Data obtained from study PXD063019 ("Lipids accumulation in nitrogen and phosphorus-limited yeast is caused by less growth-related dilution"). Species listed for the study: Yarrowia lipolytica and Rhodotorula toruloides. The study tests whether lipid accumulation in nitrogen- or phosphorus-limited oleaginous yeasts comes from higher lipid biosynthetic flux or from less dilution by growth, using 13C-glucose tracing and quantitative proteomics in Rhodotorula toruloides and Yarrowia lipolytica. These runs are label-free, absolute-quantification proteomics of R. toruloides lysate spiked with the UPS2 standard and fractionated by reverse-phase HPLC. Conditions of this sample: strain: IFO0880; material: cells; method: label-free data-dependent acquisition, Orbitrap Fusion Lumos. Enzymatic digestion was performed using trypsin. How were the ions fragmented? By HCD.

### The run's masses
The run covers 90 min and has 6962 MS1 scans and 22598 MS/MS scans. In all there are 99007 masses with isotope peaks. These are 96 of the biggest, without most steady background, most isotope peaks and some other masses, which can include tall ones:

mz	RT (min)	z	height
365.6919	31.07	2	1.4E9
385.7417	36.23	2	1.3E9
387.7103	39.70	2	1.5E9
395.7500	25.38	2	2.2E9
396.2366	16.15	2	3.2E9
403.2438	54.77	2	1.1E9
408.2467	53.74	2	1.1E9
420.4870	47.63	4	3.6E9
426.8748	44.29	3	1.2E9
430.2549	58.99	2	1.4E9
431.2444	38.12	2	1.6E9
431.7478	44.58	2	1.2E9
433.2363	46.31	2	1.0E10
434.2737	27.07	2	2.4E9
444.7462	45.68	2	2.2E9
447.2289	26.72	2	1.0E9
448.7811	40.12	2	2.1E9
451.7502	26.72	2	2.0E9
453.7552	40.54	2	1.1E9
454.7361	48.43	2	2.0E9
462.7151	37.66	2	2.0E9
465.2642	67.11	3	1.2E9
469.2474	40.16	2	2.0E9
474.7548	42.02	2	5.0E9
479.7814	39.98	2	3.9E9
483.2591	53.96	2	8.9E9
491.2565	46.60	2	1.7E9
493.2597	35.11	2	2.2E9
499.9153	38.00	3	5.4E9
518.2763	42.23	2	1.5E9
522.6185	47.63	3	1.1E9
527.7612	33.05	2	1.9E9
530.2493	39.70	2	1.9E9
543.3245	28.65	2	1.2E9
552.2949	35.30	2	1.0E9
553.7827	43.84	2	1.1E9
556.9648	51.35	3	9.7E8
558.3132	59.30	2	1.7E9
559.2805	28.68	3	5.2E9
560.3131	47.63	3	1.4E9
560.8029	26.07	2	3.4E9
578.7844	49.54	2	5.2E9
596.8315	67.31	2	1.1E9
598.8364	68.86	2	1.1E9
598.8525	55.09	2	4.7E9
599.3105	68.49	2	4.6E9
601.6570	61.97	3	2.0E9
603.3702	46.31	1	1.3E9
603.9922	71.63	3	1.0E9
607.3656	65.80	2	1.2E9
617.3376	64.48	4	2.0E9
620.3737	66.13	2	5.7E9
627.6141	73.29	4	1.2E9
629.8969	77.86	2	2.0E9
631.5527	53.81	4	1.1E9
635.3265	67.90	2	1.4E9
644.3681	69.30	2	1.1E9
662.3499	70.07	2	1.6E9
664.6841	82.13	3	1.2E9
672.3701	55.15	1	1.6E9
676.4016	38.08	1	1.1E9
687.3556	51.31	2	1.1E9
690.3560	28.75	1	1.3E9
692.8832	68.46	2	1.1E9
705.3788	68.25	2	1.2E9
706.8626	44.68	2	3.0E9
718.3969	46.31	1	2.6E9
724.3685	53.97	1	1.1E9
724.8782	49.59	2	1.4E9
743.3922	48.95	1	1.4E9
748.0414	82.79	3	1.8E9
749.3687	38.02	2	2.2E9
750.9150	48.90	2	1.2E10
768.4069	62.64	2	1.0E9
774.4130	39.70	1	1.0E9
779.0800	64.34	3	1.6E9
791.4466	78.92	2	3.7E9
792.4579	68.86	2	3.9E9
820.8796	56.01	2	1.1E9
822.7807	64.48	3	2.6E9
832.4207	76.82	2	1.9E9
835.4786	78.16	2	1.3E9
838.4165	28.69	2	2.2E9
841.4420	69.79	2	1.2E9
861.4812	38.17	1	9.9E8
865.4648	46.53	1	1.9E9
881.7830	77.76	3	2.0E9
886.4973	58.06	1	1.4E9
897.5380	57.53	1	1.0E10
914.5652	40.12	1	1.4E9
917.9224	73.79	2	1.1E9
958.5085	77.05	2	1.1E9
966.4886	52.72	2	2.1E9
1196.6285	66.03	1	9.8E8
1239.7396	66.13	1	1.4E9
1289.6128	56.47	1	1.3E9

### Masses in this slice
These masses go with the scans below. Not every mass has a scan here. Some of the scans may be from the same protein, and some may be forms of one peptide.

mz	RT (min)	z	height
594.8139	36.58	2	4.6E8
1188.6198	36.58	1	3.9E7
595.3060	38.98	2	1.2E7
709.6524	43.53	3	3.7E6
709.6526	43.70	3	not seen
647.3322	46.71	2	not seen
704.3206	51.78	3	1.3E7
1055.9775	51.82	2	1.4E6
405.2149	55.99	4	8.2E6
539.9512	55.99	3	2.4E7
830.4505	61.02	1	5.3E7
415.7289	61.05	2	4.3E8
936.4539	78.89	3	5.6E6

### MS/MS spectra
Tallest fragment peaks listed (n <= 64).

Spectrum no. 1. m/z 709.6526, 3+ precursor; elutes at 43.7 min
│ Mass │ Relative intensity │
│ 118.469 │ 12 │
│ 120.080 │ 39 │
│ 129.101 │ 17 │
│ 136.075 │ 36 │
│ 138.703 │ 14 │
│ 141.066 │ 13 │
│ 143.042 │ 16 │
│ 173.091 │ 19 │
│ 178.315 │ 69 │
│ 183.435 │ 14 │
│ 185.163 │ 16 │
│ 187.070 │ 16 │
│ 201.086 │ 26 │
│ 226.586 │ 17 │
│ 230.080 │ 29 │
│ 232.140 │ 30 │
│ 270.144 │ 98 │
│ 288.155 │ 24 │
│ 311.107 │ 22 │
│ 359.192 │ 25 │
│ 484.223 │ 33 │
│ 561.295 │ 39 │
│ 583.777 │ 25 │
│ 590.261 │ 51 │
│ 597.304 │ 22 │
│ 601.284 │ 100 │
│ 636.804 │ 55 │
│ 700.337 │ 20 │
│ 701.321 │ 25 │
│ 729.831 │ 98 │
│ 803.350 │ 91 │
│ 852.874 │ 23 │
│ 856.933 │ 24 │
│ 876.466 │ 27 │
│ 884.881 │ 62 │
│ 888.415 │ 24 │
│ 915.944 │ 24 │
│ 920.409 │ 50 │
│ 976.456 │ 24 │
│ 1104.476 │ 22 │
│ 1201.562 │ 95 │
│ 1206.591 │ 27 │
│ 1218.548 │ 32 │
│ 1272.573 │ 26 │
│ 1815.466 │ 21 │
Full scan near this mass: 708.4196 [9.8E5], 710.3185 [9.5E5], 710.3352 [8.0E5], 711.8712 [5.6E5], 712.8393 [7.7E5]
Ion assignments:
232.140: y2 +GR
484.223: y4 +HD
597.304: y5 +L
976.456: y8 +SEY
1201.562: y10 +PQ
601.284: y10 2+
1272.573: y11 +A
636.804: y11 2+
701.321: y12 2+ +E
729.831: y13 2+ +G
803.350: y14 2+ +M(ox)
884.881: y15 2+ +Y
920.409: y16 2+ +A
288.155: b3 +SSL
359.192: b4 +A
270.144: b3-H2O
173.091: EA-CO internal
187.070: GE internal
201.086: EA internal
311.107: YM(ox) internal
136.075: immonium Y
Best match: SSLAYM(ox)GEAPQSEYLHDGR
Certainty: 0.99
Source protein: BY PROTMAP: gi|472588406|gb|EMS25878.1| cell wall integrity signaling protein [Rhodosporidium toruloides NP11] gi|647396197|emb|CDR38221.1| RHTO0S03e06150g1_1 [Rhodosporidium toruloides] (FGENESH: predicted gene_1.615, A0A0K3C523)

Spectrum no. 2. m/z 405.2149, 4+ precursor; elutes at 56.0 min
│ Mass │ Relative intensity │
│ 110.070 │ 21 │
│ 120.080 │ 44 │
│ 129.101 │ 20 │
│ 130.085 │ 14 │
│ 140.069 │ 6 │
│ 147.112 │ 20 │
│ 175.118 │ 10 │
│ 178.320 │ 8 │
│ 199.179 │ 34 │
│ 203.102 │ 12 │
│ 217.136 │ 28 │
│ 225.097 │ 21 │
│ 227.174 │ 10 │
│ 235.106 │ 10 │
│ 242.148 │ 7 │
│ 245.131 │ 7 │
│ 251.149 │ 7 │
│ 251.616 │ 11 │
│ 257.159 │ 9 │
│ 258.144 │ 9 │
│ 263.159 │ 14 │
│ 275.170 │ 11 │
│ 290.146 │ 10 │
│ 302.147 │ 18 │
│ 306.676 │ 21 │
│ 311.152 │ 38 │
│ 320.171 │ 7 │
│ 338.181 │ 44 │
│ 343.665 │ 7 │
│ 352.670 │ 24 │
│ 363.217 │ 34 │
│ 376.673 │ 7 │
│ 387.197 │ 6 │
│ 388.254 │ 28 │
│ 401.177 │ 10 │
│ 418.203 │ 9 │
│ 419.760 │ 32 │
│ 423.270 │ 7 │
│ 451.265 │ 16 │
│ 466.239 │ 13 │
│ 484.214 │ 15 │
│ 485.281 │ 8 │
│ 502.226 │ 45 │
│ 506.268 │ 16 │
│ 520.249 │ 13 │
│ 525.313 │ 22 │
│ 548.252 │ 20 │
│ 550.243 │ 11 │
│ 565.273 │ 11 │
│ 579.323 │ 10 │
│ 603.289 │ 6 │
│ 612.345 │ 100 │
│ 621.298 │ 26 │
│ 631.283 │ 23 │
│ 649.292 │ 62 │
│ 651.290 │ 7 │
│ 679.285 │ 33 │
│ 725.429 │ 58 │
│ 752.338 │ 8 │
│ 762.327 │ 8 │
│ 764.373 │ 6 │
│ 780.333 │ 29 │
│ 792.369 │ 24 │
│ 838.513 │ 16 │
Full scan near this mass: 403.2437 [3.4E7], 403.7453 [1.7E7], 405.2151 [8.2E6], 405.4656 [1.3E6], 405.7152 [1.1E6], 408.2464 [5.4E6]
Ion assignments:
147.112: y1 +K
275.170: y2 +Q
388.254: y3 +L
525.313: y4 +H
263.159: y4 2+
612.345: y5 +S
306.676: y5 2+
725.429: y6 +L
363.217: y6 2+
838.513: y7 +L
419.760: y7 2+
485.281: y8 2+ +M
506.268: y12 3+
387.197: b3 +TER
502.226: b4 +D
251.616: b4 2+
649.292: b5 +F
780.333: b6 +M
129.101: y1-H2O
130.085: y1-NH3
257.159: y2-H2O
258.144: y2-NH3
484.214: b4-H2O
631.283: b5-H2O
762.327: b6-H2O
203.102: a2
621.298: a5
752.338: a6
199.179: LL-CO internal
217.136: ML-CO internal
225.097: SH internal
227.174: LL internal
242.148: LQ internal
245.131: ML internal
251.149: HL internal
320.171: LSH-H2O internal
338.181: LSH internal
401.177: ERD internal
451.265: LLSH internal
466.239: SHLQ internal
550.243: RDFM internal
110.070: immonium H
120.080: immonium F
Best match: TERDFMLLSHLQK
Certainty: 0.99
Source protein: Nucleolar protein 2 (FGENESH: predicted gene_17.93, A0A0K3CP38)

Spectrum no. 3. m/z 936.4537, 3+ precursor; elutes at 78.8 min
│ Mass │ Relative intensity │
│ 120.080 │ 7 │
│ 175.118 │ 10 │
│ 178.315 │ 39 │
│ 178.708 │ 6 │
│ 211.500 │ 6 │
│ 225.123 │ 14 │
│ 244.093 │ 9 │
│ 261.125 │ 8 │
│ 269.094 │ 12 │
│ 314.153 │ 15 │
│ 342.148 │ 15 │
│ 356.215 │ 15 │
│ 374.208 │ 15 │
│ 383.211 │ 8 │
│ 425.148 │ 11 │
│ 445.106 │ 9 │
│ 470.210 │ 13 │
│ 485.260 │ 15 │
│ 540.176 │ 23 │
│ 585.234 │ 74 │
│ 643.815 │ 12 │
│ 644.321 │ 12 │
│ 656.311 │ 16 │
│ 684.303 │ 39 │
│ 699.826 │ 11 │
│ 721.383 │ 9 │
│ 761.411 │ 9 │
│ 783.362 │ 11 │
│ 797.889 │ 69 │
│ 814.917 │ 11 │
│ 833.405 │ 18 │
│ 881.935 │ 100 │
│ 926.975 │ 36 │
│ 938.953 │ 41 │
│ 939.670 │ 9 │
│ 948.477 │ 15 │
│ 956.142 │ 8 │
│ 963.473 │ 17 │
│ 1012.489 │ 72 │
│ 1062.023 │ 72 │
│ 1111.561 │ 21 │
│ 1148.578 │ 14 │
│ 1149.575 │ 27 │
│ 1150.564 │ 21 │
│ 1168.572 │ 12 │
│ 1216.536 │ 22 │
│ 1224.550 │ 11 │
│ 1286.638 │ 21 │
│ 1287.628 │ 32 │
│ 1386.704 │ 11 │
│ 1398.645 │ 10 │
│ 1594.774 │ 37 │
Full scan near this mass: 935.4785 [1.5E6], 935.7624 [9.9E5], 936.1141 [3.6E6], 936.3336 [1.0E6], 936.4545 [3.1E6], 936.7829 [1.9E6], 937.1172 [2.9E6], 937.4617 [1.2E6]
Ion assignments:
175.118: y1 +R
383.211: y3 +HA
948.477: y8
1168.572: y10 +GY
1398.645: y12 +TE
699.826: y12 2+
1594.774: y14 +PV
797.889: y14 2+
833.405: y15 2+ +A
881.935: y16 2+ +P
938.953: y17 2+ +N
1012.489: y18 2+ +F
1062.023: y19 2+ +V
342.148: b2 +C(nem)L
470.210: b3 +Q
585.234: b4 +D
684.303: b5 +V
783.362: b6 +V
1150.564: y10-H2O
314.153: a2
656.311: a5
244.093: QD internal
120.080: immonium F
Best match: C(nem)LQDVVFNPAPVTEGYAQTQHHAR picked at isotope +1
Certainty: 0.99
Source protein: BY PROTMAP: gi|472588406|gb|EMS25878.1| cell wall integrity signaling protein [Rhodosporidium toruloides NP11] gi|647396197|emb|CDR38221.1| RHTO0S03e06150g1_1 [Rhodosporidium toruloides] (FGENESH: predicted gene_1.615, A0A0K3C523)

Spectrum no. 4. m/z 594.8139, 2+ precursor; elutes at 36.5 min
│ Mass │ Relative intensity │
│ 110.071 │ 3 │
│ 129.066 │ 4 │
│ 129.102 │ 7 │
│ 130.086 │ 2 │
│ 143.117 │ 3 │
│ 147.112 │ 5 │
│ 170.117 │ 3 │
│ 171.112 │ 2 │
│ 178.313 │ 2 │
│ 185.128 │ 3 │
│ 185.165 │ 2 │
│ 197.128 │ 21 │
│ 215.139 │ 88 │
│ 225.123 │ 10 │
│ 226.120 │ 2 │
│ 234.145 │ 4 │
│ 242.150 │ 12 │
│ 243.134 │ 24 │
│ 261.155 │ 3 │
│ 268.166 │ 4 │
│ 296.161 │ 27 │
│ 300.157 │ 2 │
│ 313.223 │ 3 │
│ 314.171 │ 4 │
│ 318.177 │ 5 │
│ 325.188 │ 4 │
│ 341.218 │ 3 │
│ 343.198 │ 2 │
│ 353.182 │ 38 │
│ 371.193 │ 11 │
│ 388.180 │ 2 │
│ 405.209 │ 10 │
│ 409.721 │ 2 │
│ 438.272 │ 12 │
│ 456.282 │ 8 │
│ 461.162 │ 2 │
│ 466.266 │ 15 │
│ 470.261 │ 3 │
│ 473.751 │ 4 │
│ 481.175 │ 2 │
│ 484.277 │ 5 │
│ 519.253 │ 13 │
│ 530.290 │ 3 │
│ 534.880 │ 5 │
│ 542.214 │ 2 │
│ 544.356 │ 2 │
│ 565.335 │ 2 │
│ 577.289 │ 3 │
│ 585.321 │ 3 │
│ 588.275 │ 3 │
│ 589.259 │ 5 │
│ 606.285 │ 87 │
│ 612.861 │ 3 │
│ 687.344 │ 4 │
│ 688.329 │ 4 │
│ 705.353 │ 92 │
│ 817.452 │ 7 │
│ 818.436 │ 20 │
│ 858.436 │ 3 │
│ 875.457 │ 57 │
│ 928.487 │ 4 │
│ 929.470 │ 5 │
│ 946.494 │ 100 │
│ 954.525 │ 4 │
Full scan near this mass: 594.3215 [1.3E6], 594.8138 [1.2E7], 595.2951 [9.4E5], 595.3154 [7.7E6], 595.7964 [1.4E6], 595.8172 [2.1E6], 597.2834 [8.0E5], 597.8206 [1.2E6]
Ion assignments:
147.112: y1 +K
261.155: y2 +N
318.177: y3 +G
405.209: y4 +S
519.253: y5 +N
606.285: y6 +S
705.353: y7 +V
353.182: y7 2+
818.436: y8 +L
409.721: y8 2+
875.457: y9 +G
946.494: y10 +A
473.751: y10 2+
530.290: y11 2+ +I
243.134: b2 +EI
314.171: b3 +A
371.193: b4 +G
484.277: b5 +L
129.102: y1-H2O
130.086: y1-NH3
388.180: y4-NH3
588.275: y6-H2O
589.259: y6-NH3
687.344: y7-H2O
688.329: y7-NH3
858.436: y9-NH3
929.470: y10-NH3
225.123: b2-H2O
296.161: b3-H2O
466.266: b5-H2O
565.335: b6-H2O
215.139: a2
343.198: a4
456.282: a5
129.066: AG internal
143.117: GL-CO internal
171.112: GL internal
185.128: IA internal
242.150: IAG internal
341.218: AGLV internal
Best match: EIAGLVSNSGNK
Certainty: 0.99
Source protein: Prohibitin (AAT19DRAFT_9801, A0A2T0A100)

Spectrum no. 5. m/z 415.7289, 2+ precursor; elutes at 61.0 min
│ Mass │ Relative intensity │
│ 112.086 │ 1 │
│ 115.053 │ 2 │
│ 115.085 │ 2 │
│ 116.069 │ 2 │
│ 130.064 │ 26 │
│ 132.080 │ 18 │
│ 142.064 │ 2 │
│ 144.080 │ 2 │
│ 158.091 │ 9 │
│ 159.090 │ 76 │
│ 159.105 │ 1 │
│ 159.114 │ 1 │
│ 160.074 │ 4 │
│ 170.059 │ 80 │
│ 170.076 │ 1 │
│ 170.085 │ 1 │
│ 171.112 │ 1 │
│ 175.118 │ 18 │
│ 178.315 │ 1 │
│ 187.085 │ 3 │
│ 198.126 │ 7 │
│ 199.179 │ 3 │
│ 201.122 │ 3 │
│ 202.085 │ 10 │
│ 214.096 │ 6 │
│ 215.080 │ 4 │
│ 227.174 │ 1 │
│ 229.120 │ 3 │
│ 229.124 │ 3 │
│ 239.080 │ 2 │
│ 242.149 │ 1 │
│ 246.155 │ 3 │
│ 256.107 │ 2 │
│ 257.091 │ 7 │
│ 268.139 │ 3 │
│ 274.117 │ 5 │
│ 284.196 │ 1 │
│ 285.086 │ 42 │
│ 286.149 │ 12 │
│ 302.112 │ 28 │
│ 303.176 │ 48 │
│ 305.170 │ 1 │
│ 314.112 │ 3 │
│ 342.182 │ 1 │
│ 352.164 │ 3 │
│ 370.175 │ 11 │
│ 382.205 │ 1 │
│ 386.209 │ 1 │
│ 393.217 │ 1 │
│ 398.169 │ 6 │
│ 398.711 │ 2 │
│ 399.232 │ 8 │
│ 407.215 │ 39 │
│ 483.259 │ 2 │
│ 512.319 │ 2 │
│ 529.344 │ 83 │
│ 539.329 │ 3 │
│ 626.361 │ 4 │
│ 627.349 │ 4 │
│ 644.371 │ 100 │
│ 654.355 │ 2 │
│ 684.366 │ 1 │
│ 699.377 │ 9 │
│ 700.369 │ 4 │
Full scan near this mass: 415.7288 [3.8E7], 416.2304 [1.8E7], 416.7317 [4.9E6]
Ion assignments:
175.118: y1 +R
246.155: y2 +A
303.176: y3 +G
529.344: y5 +LL
644.371: y6 +D
302.112: b2 +WD
158.091: y1-NH3
286.149: y3-NH3
399.232: y4-NH3
512.319: y5-NH3
626.361: y6-H2O
627.349: y6-NH3
274.117: a2
407.215: p-NH3 2+
171.112: LG internal
199.179: LL-CO internal
227.174: LL internal
242.149: LGA internal
284.196: LLG internal
112.086: immonium R-NH3
159.090: immonium W
Best match: WDLLGAR
Certainty: 0.90
Source protein: BY PROTMAP: gi|472580382|gb|EMS18189.1| NADH-ubiquinone oxidoreductase subunit [Rhodosporidium toruloides NP11] gi|647402912|emb|CDR49098.1| RHTO0S23e00584g1_1 [Rhodosporidium toruloides] (FGENESH: predicted gene_1.72, A0A0K3CAN4)

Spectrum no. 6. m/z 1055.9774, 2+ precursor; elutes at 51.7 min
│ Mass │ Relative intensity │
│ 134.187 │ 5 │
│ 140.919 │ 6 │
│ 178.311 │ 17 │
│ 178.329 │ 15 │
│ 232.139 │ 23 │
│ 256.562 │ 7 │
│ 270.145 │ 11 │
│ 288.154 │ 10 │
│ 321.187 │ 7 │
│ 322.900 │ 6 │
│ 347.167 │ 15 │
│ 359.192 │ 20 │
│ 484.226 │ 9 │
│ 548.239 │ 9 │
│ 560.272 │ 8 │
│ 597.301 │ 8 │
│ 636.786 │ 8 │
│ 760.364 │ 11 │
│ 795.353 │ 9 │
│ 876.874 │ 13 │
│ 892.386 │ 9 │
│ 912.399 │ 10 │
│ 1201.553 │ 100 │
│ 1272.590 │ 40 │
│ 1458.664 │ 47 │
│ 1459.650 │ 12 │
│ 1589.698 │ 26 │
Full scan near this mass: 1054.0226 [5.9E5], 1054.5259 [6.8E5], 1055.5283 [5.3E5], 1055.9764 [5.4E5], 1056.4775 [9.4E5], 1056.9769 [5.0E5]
Against scan 1, the neutral mass is about 16.00 Da lighter. Recurring here: that scan's b3, b4, y2, y4, y5, y10 and y11. Moved by the same mass, divided by the ion's charge: that scan's y14 2+ to 795.353, y15 2+ to 876.874, y16 2+ to 912.399.
Ion assignments:
232.139: y2 +GR
347.167: y3 +D
484.226: y4 +H
597.301: y5 +L
760.364: y6 +Y
1201.553: y10
1272.590: y11 +A
1458.664: y13 +GE
1589.698: y14 +M
795.353: y14 2+
876.874: y15 2+ +Y
912.399: y16 2+ +A
288.154: b3 +SSL
359.192: b4 +A
270.145: b3-H2O
892.386: b9-H2O
Best match: SSLAYMGEAPQSEYLHDGR
Certainty: 0.99
Source protein: BY PROTMAP: gi|472588406|gb|EMS25878.1| cell wall integrity signaling protein [Rhodosporidium toruloides NP11] gi|647396197|emb|CDR38221.1| RHTO0S03e06150g1_1 [Rhodosporidium toruloides] (FGENESH: predicted gene_1.615, A0A0K3C523)

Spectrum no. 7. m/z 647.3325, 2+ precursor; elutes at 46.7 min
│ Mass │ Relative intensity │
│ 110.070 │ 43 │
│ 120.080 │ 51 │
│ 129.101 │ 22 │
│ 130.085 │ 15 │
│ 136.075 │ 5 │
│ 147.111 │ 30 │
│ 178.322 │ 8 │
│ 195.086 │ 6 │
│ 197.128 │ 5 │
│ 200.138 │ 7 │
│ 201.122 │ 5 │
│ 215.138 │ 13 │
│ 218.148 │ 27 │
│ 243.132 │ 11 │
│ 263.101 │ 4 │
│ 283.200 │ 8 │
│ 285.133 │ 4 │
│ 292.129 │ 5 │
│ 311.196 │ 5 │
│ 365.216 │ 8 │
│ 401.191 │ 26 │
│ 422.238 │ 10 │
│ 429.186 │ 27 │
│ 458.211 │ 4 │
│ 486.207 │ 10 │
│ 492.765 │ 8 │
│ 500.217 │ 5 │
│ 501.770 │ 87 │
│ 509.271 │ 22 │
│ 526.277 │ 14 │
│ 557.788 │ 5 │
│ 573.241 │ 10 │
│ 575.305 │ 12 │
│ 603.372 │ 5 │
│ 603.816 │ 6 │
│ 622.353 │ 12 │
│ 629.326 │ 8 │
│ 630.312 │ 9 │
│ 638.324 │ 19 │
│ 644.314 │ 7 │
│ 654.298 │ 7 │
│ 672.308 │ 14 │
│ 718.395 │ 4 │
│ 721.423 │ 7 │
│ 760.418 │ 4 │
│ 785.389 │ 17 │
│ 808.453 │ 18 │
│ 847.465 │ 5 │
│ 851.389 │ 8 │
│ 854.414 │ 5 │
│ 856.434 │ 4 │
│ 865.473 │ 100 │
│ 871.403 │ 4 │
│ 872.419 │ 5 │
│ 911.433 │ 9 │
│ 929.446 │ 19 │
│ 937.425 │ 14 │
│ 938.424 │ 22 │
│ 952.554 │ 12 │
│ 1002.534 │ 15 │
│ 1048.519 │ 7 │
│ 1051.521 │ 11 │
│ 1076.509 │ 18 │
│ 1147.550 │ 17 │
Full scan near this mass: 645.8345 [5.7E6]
Ion assignments:
147.111: y1 +K
218.148: y2 +A
365.216: y3 +F
422.238: y4 +G
509.271: y5 +S
622.353: y6 +I
721.423: y7 +V
808.453: y8 +S
865.473: y9 +G
1002.534: y10 +H
501.770: y10 2+
575.305: y11 2+ +F
603.816: y12 2+ +G
292.129: b3 +SGF
429.186: b4 +H
486.207: b5 +G
573.241: b6 +S
672.308: b7 +V
785.389: b8 +I
872.419: b9 +S
929.446: b10 +G
1076.509: b11 +F
1147.550: b12 +A
129.101: y1-H2O
130.085: y1-NH3
200.138: y2-H2O
201.122: y2-NH3
847.465: y9-H2O
492.765: y10-H2O 2+
654.298: b7-H2O
854.414: b9-H2O
911.433: b10-H2O
401.191: a4
458.211: a5
644.314: a7
1048.519: a11
638.324: p-H2O 2+
195.086: HG internal
285.133: FH internal
110.070: immonium H
120.080: immonium F
Best match: SGFHGSVISGFAK
Certainty: 0.99
Source protein: Uncharacterized protein (AAT19DRAFT_11599, A0A2S9ZW11)

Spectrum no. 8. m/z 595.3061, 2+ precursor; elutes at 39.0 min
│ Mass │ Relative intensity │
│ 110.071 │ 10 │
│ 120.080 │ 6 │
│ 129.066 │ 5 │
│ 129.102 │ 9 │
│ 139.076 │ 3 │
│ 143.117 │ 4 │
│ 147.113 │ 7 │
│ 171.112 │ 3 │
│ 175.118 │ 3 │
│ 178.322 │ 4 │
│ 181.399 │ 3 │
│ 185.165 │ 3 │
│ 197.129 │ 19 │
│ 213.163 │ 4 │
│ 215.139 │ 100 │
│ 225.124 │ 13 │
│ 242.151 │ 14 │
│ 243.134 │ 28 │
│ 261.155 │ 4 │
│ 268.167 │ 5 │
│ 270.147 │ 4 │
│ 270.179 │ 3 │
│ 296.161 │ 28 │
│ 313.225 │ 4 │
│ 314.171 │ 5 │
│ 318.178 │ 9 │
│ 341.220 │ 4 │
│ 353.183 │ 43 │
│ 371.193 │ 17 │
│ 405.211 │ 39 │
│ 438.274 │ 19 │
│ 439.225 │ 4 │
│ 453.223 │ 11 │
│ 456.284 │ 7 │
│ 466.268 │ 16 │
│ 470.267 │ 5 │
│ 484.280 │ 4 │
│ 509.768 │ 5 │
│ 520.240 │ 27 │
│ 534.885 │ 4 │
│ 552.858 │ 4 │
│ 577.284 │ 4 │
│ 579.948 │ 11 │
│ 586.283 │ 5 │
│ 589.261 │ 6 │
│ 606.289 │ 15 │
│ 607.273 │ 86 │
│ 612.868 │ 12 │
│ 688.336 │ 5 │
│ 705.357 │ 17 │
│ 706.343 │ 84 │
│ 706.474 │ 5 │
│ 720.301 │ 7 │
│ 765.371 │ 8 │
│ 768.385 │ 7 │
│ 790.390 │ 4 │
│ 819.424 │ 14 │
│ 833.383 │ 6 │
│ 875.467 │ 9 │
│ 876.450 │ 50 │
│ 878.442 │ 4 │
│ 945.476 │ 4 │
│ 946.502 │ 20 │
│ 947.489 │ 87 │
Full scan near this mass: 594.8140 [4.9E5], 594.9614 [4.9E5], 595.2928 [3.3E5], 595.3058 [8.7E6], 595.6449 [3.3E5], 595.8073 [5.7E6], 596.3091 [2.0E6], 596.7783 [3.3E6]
Relative to scan 4, the neutral mass is about 0.98 Da heavier. Shared peaks include that scan's b2, b3, b4, b5, y1, y2, y3 and y4. Moved by the same mass: that scan's y5 to 520.240, y6 to 607.273, y7 to 706.343, y8 to 819.424, y9 to 876.450.
Ion assignments:
147.113: y1 +K
261.155: y2 +N
318.178: y3 +G
405.211: y4 +S
520.240: y5 +N(deam)
607.273: y6 +S
706.343: y7 +V
819.424: y8 +L
876.450: y9 +G
947.489: y10 +A
243.134: b2 +EI
314.171: b3 +A
371.193: b4 +G
484.280: b5 +L
129.102: y1-H2O
589.261: y6-H2O
688.336: y7-H2O
225.124: b2-H2O
296.161: b3-H2O
353.183: b4-H2O
466.268: b5-H2O
768.385: b8-NH3
215.139: a2
456.284: a5
129.066: AG internal
143.117: GL-CO internal
171.112: GL internal
242.151: IAG internal
341.220: AGLV internal
Best match: EIAGLVSN(deam)SGNK
Certainty: 0.99
Source protein: Prohibitin (AAT19DRAFT_9801, A0A2T0A100)

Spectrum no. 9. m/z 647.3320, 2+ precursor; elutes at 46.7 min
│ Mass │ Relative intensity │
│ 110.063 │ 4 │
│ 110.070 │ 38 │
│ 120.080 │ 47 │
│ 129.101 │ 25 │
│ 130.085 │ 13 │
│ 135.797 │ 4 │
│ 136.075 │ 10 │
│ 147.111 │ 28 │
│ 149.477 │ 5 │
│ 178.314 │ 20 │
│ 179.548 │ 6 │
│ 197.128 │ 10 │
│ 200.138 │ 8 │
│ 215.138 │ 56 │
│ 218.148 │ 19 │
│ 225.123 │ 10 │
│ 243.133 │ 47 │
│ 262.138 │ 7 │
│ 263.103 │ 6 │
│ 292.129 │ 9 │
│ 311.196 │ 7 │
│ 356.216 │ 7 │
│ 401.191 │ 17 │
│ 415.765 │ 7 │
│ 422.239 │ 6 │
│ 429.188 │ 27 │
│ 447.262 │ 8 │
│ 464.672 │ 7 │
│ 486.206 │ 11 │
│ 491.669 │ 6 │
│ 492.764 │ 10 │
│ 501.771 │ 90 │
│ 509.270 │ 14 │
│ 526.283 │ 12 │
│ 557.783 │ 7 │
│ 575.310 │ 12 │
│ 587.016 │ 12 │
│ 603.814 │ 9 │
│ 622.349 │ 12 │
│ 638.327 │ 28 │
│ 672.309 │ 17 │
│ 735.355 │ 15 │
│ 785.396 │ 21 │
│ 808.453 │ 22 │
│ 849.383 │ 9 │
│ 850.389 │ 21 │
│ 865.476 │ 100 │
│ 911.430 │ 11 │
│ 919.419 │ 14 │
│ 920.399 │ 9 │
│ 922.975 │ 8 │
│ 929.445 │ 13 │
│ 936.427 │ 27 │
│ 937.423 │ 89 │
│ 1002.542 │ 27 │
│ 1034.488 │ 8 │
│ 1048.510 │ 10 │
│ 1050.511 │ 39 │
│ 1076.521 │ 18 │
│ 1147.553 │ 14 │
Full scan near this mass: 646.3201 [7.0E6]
Same precursor as scan 7 and at about the same time. Shared peaks include scan 7's y5, y6, y8, y9, y10, y10 2+, y11 2+ and y12 2+.
Ion assignments:
147.111: y1 +K
218.148: y2 +A
422.239: y4 +GF
509.270: y5 +S
622.349: y6 +I
808.453: y8 +SV
865.476: y9 +G
1002.542: y10 +H
501.771: y10 2+
575.310: y11 2+ +F
603.814: y12 2+ +G
292.129: b3 +SGF
429.188: b4 +H
486.206: b5 +G
672.309: b7 +SV
785.396: b8 +I
929.445: b10 +SG
1076.521: b11 +F
1147.553: b12 +A
129.101: y1-H2O
130.085: y1-NH3
200.138: y2-H2O
492.764: y10-H2O 2+
911.430: b10-H2O
401.191: a4
638.327: p-H2O 2+
110.070: immonium H
120.080: immonium F
Best match: SGFHGSVISGFAK
Certainty: 0.99
Source protein: Uncharacterized protein (AAT19DRAFT_11599, A0A2S9ZW11)

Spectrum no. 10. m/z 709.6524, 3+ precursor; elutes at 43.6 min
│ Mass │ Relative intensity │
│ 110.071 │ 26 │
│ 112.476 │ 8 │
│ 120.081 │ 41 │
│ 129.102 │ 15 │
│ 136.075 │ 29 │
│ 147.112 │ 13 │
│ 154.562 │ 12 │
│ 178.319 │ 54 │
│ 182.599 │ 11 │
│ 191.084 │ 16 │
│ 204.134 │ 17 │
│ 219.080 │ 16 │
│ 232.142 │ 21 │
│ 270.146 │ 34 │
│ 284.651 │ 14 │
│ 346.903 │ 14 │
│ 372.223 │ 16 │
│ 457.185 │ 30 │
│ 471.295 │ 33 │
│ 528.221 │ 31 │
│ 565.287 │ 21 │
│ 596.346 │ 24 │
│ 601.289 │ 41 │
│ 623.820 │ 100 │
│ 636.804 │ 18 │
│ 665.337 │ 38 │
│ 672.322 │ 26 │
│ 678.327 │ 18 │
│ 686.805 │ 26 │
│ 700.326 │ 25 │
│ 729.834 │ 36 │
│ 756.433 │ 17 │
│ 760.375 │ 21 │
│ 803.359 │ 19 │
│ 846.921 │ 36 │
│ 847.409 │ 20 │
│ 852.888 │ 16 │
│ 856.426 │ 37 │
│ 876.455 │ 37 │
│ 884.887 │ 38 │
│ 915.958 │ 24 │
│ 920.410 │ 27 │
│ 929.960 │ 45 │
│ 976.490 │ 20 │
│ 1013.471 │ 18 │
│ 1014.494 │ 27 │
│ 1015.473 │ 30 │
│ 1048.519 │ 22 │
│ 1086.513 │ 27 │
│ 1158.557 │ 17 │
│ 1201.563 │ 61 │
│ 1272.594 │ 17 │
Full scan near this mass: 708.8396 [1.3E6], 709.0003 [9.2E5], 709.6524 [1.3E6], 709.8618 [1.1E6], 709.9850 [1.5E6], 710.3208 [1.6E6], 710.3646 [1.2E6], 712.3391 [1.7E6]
Same precursor as scan 1 and at about the same time. The peaks in common include that scan's y10, y10 2+, y11, y11 2+, y13 2+, y14 2+, y15 2+ and y16 2+.
Ion assignments:
232.142: y2 +GR
760.375: y6
1201.563: y10
601.289: y10 2+
1272.594: y11 +A
636.804: y11 2+
729.834: y13 2+ +GE
803.359: y14 2+ +M(ox)
884.887: y15 2+ +Y
920.410: y16 2+ +A
1086.513: y9-H2O
852.888: y15-CH4SO 2+
270.146: b3-H2O
110.071: immonium H
136.075: immonium Y
Best match: SSLAYM(ox)GEAPQSEYLHDGR
Certainty: 0.90
Source protein: BY PROTMAP: gi|472588406|gb|EMS25878.1| cell wall integrity signaling protein [Rhodosporidium toruloides NP11] gi|647396197|emb|CDR38221.1| RHTO0S03e06150g1_1 [Rhodosporidium toruloides] (FGENESH: predicted gene_1.615, A0A0K3C523)

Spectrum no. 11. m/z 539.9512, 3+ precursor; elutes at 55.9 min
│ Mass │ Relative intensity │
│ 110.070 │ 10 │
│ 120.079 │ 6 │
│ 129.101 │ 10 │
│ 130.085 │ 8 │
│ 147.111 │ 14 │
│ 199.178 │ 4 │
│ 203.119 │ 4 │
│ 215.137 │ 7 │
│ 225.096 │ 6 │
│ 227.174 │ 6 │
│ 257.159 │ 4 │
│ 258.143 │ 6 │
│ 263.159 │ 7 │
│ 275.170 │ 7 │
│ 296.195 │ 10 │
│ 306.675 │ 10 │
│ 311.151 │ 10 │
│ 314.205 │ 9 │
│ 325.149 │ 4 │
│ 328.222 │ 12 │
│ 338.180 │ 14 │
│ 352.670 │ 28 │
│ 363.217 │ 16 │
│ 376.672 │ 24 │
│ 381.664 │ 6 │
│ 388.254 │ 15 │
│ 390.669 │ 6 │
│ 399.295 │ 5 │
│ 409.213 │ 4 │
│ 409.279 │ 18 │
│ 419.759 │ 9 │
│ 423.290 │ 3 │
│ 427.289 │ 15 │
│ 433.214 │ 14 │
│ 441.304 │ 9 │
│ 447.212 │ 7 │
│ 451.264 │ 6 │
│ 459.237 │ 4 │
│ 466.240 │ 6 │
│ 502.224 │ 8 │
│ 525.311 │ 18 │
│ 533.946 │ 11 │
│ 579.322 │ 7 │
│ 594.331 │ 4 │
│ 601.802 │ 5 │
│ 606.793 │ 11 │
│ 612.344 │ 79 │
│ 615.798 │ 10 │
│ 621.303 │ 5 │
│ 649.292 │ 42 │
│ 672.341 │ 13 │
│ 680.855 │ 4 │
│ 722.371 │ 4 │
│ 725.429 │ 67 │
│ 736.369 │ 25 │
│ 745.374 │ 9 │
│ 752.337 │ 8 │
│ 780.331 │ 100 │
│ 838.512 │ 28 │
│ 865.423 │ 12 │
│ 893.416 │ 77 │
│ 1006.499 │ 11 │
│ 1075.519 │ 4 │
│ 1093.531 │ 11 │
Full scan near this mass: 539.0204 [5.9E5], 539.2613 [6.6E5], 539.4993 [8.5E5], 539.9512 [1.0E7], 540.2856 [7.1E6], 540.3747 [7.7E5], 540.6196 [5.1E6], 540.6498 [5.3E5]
The same neutral mass as scan 2, at another charge and at about the same time. Shared peaks include that scan's y4, y4 2+, y5, y5 2+, y6, y6 2+, y7 and y7 2+.
Ion assignments:
147.111: y1 +K
275.170: y2 +Q
388.254: y3 +L
525.311: y4 +H
263.159: y4 2+
612.344: y5 +S
306.675: y5 2+
725.429: y6 +L
363.217: y6 2+
838.512: y7 +L
419.759: y7 2+
502.224: b4
649.292: b5 +F
325.149: b5 2+
780.331: b6 +M
390.669: b6 2+
893.416: b7 +L
447.212: b7 2+
1006.499: b8 +L
1093.531: b9 +S
615.798: b10 2+ +H
672.341: b11 2+ +L
736.369: b12 2+ +Q
129.101: y1-H2O
130.085: y1-NH3
257.159: y2-H2O
258.143: y2-NH3
594.331: y5-H2O
381.664: b6-H2O 2+
1075.519: b9-H2O
606.793: b10-H2O 2+
752.337: a6
865.423: a7
533.946: p-H2O 3+
199.178: LL-CO internal
225.096: SH internal
227.174: LL internal
296.195: LLS-H2O internal
314.205: LLS internal
338.180: LSH internal
451.264: LLSH internal
466.240: SHLQ internal
110.070: immonium H
120.079: immonium F
Best match: TERDFMLLSHLQK
Certainty: 0.99
Source protein: Nucleolar protein 2 (FGENESH: predicted gene_17.93, A0A0K3CP38)

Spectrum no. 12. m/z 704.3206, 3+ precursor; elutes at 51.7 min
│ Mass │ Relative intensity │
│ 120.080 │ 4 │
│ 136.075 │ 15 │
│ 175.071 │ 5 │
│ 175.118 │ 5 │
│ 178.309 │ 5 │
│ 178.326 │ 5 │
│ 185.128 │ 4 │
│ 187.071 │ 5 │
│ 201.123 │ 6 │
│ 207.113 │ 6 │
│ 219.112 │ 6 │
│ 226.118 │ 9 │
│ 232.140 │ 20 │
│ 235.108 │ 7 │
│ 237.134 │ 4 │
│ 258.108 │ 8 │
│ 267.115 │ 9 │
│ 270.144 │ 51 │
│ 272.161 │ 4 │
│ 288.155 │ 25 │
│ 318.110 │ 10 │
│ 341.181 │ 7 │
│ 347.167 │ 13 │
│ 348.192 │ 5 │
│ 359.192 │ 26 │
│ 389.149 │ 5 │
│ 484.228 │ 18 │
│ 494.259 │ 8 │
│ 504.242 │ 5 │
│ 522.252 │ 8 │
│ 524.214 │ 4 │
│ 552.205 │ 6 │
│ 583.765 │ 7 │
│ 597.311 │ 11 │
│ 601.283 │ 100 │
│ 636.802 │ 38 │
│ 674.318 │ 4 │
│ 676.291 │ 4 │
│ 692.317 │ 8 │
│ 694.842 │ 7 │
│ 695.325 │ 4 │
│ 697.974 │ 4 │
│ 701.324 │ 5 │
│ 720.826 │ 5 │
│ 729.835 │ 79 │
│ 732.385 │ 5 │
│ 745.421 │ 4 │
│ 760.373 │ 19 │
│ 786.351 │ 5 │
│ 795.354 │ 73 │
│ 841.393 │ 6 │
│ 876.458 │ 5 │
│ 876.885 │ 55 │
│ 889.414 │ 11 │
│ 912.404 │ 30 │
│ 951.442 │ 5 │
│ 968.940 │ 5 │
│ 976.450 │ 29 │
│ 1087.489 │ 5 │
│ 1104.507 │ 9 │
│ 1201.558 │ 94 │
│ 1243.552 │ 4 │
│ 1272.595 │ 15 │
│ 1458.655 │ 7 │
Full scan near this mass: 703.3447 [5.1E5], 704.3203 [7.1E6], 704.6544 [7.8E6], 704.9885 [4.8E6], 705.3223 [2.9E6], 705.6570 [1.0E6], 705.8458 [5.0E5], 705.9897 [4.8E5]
Same neutral mass as scan 6, in a different charge state and at about the same time. Shared peaks include scan 6's y5, y6, y10, y11, y13, y14 2+, y15 2+ and y16 2+.
Ion assignments:
175.118: y1 +R
232.140: y2 +G
347.167: y3 +D
484.228: y4 +H
597.311: y5 +L
760.373: y6 +Y
889.414: y7 +E
976.450: y8 +S
1104.507: y9 +Q
1201.558: y10 +P
601.283: y10 2+
1272.595: y11 +A
636.802: y11 2+
701.324: y12 2+ +E
1458.655: y13 +G
729.835: y13 2+
795.354: y14 2+ +M
876.885: y15 2+ +Y
912.404: y16 2+ +A
175.071: b2 +SS
288.155: b3 +L
359.192: b4 +A
522.252: b5 +Y
1087.489: y9-NH3
720.826: y13-H2O 2+
786.351: y14-H2O 2+
270.144: b3-H2O
341.181: b4-H2O
504.242: b5-H2O
494.259: a5
185.128: LA internal
187.071: GE internal
201.123: SL internal
207.113: AY-CO internal
226.118: PQ internal
235.108: AY internal
258.108: GEA internal
272.161: SLA internal
318.110: MGE internal
348.192: LAY internal
389.149: MGEA internal
136.075: immonium Y
Best match: SSLAYMGEAPQSEYLHDGR
Certainty: 0.99
Source protein: BY PROTMAP: gi|472588406|gb|EMS25878.1| cell wall integrity signaling protein [Rhodosporidium toruloides NP11] gi|647396197|emb|CDR38221.1| RHTO0S03e06150g1_1 [Rhodosporidium toruloides] (FGENESH: predicted gene_1.615, A0A0K3C523)

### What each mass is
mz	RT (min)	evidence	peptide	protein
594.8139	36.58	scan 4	EIAGLVSNSGNK	Prohibitin (A0A2T0A100)
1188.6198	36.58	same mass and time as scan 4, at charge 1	EIAGLVSNSGNK	Prohibitin (A0A2T0A100)
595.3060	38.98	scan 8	EIAGLVSN(deam)SGNK	Prohibitin (A0A2T0A100)
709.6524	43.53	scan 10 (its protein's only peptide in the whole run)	SSLAYM(ox)GEAPQSEYLHDGR	BY PROTMAP: gi|472588406|gb|EMS25878.1| cell wall integrity signaling protein [Rhodosporidium toruloides NP11] gi|647396197|emb|CDR38221.1| RHTO0S03e06150g1_1 [Rhodosporidium toruloides] (A0A0K3C523) (rests on one peptide)
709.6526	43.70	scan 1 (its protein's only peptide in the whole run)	SSLAYM(ox)GEAPQSEYLHDGR	BY PROTMAP: gi|472588406|gb|EMS25878.1| cell wall integrity signaling protein [Rhodosporidium toruloides NP11] gi|647396197|emb|CDR38221.1| RHTO0S03e06150g1_1 [Rhodosporidium toruloides] (A0A0K3C523) (rests on one peptide)
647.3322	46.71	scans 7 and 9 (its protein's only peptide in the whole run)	SGFHGSVISGFAK	Uncharacterized protein (A0A2S9ZW11) (rests on one peptide)
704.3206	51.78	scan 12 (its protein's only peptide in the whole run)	SSLAYMGEAPQSEYLHDGR	BY PROTMAP: gi|472588406|gb|EMS25878.1| cell wall integrity signaling protein [Rhodosporidium toruloides NP11] gi|647396197|emb|CDR38221.1| RHTO0S03e06150g1_1 [Rhodosporidium toruloides] (A0A0K3C523) (rests on one peptide)
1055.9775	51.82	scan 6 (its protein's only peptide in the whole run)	SSLAYMGEAPQSEYLHDGR	BY PROTMAP: gi|472588406|gb|EMS25878.1| cell wall integrity signaling protein [Rhodosporidium toruloides NP11] gi|647396197|emb|CDR38221.1| RHTO0S03e06150g1_1 [Rhodosporidium toruloides] (A0A0K3C523) (rests on one peptide)
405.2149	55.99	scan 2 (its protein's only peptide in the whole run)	TERDFMLLSHLQK	Nucleolar protein 2 (A0A0K3CP38) (rests on one peptide)
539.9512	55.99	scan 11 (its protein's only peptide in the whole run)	TERDFMLLSHLQK	Nucleolar protein 2 (A0A0K3CP38) (rests on one peptide)
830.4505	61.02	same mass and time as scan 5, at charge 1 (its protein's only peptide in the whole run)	WDLLGAR	BY PROTMAP: gi|472580382|gb|EMS18189.1| NADH-ubiquinone oxidoreductase subunit [Rhodosporidium toruloides NP11] gi|647402912|emb|CDR49098.1| RHTO0S23e00584g1_1 [Rhodosporidium toruloides] (A0A0K3CAN4) (rests on one peptide)
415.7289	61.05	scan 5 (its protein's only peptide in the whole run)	WDLLGAR	BY PROTMAP: gi|472580382|gb|EMS18189.1| NADH-ubiquinone oxidoreductase subunit [Rhodosporidium toruloides NP11] gi|647402912|emb|CDR49098.1| RHTO0S23e00584g1_1 [Rhodosporidium toruloides] (A0A0K3CAN4) (rests on one peptide)
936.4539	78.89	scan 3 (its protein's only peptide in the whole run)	C(nem)LQDVVFNPAPVTEGYAQTQHHAR picked at isotope +1	BY PROTMAP: gi|472588406|gb|EMS25878.1| cell wall integrity signaling protein [Rhodosporidium toruloides NP11] gi|647396197|emb|CDR38221.1| RHTO0S03e06150g1_1 [Rhodosporidium toruloides] (A0A0K3C523) (rests on one peptide)

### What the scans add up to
- Scans 1, 3, 6, 10 and 12: 2 peptides of BY PROTMAP: gi|472588406|gb|EMS25878.1| cell wall integrity signaling protein [Rhodosporidium toruloides NP11] gi|647396197|emb|CDR38221.1| RHTO0S03e06150g1_1 [Rhodosporidium toruloides] (FGENESH: predicted gene_1.615, A0A0K3C523). These scans cover residues 233-256 and 386-404 of its 852 residues.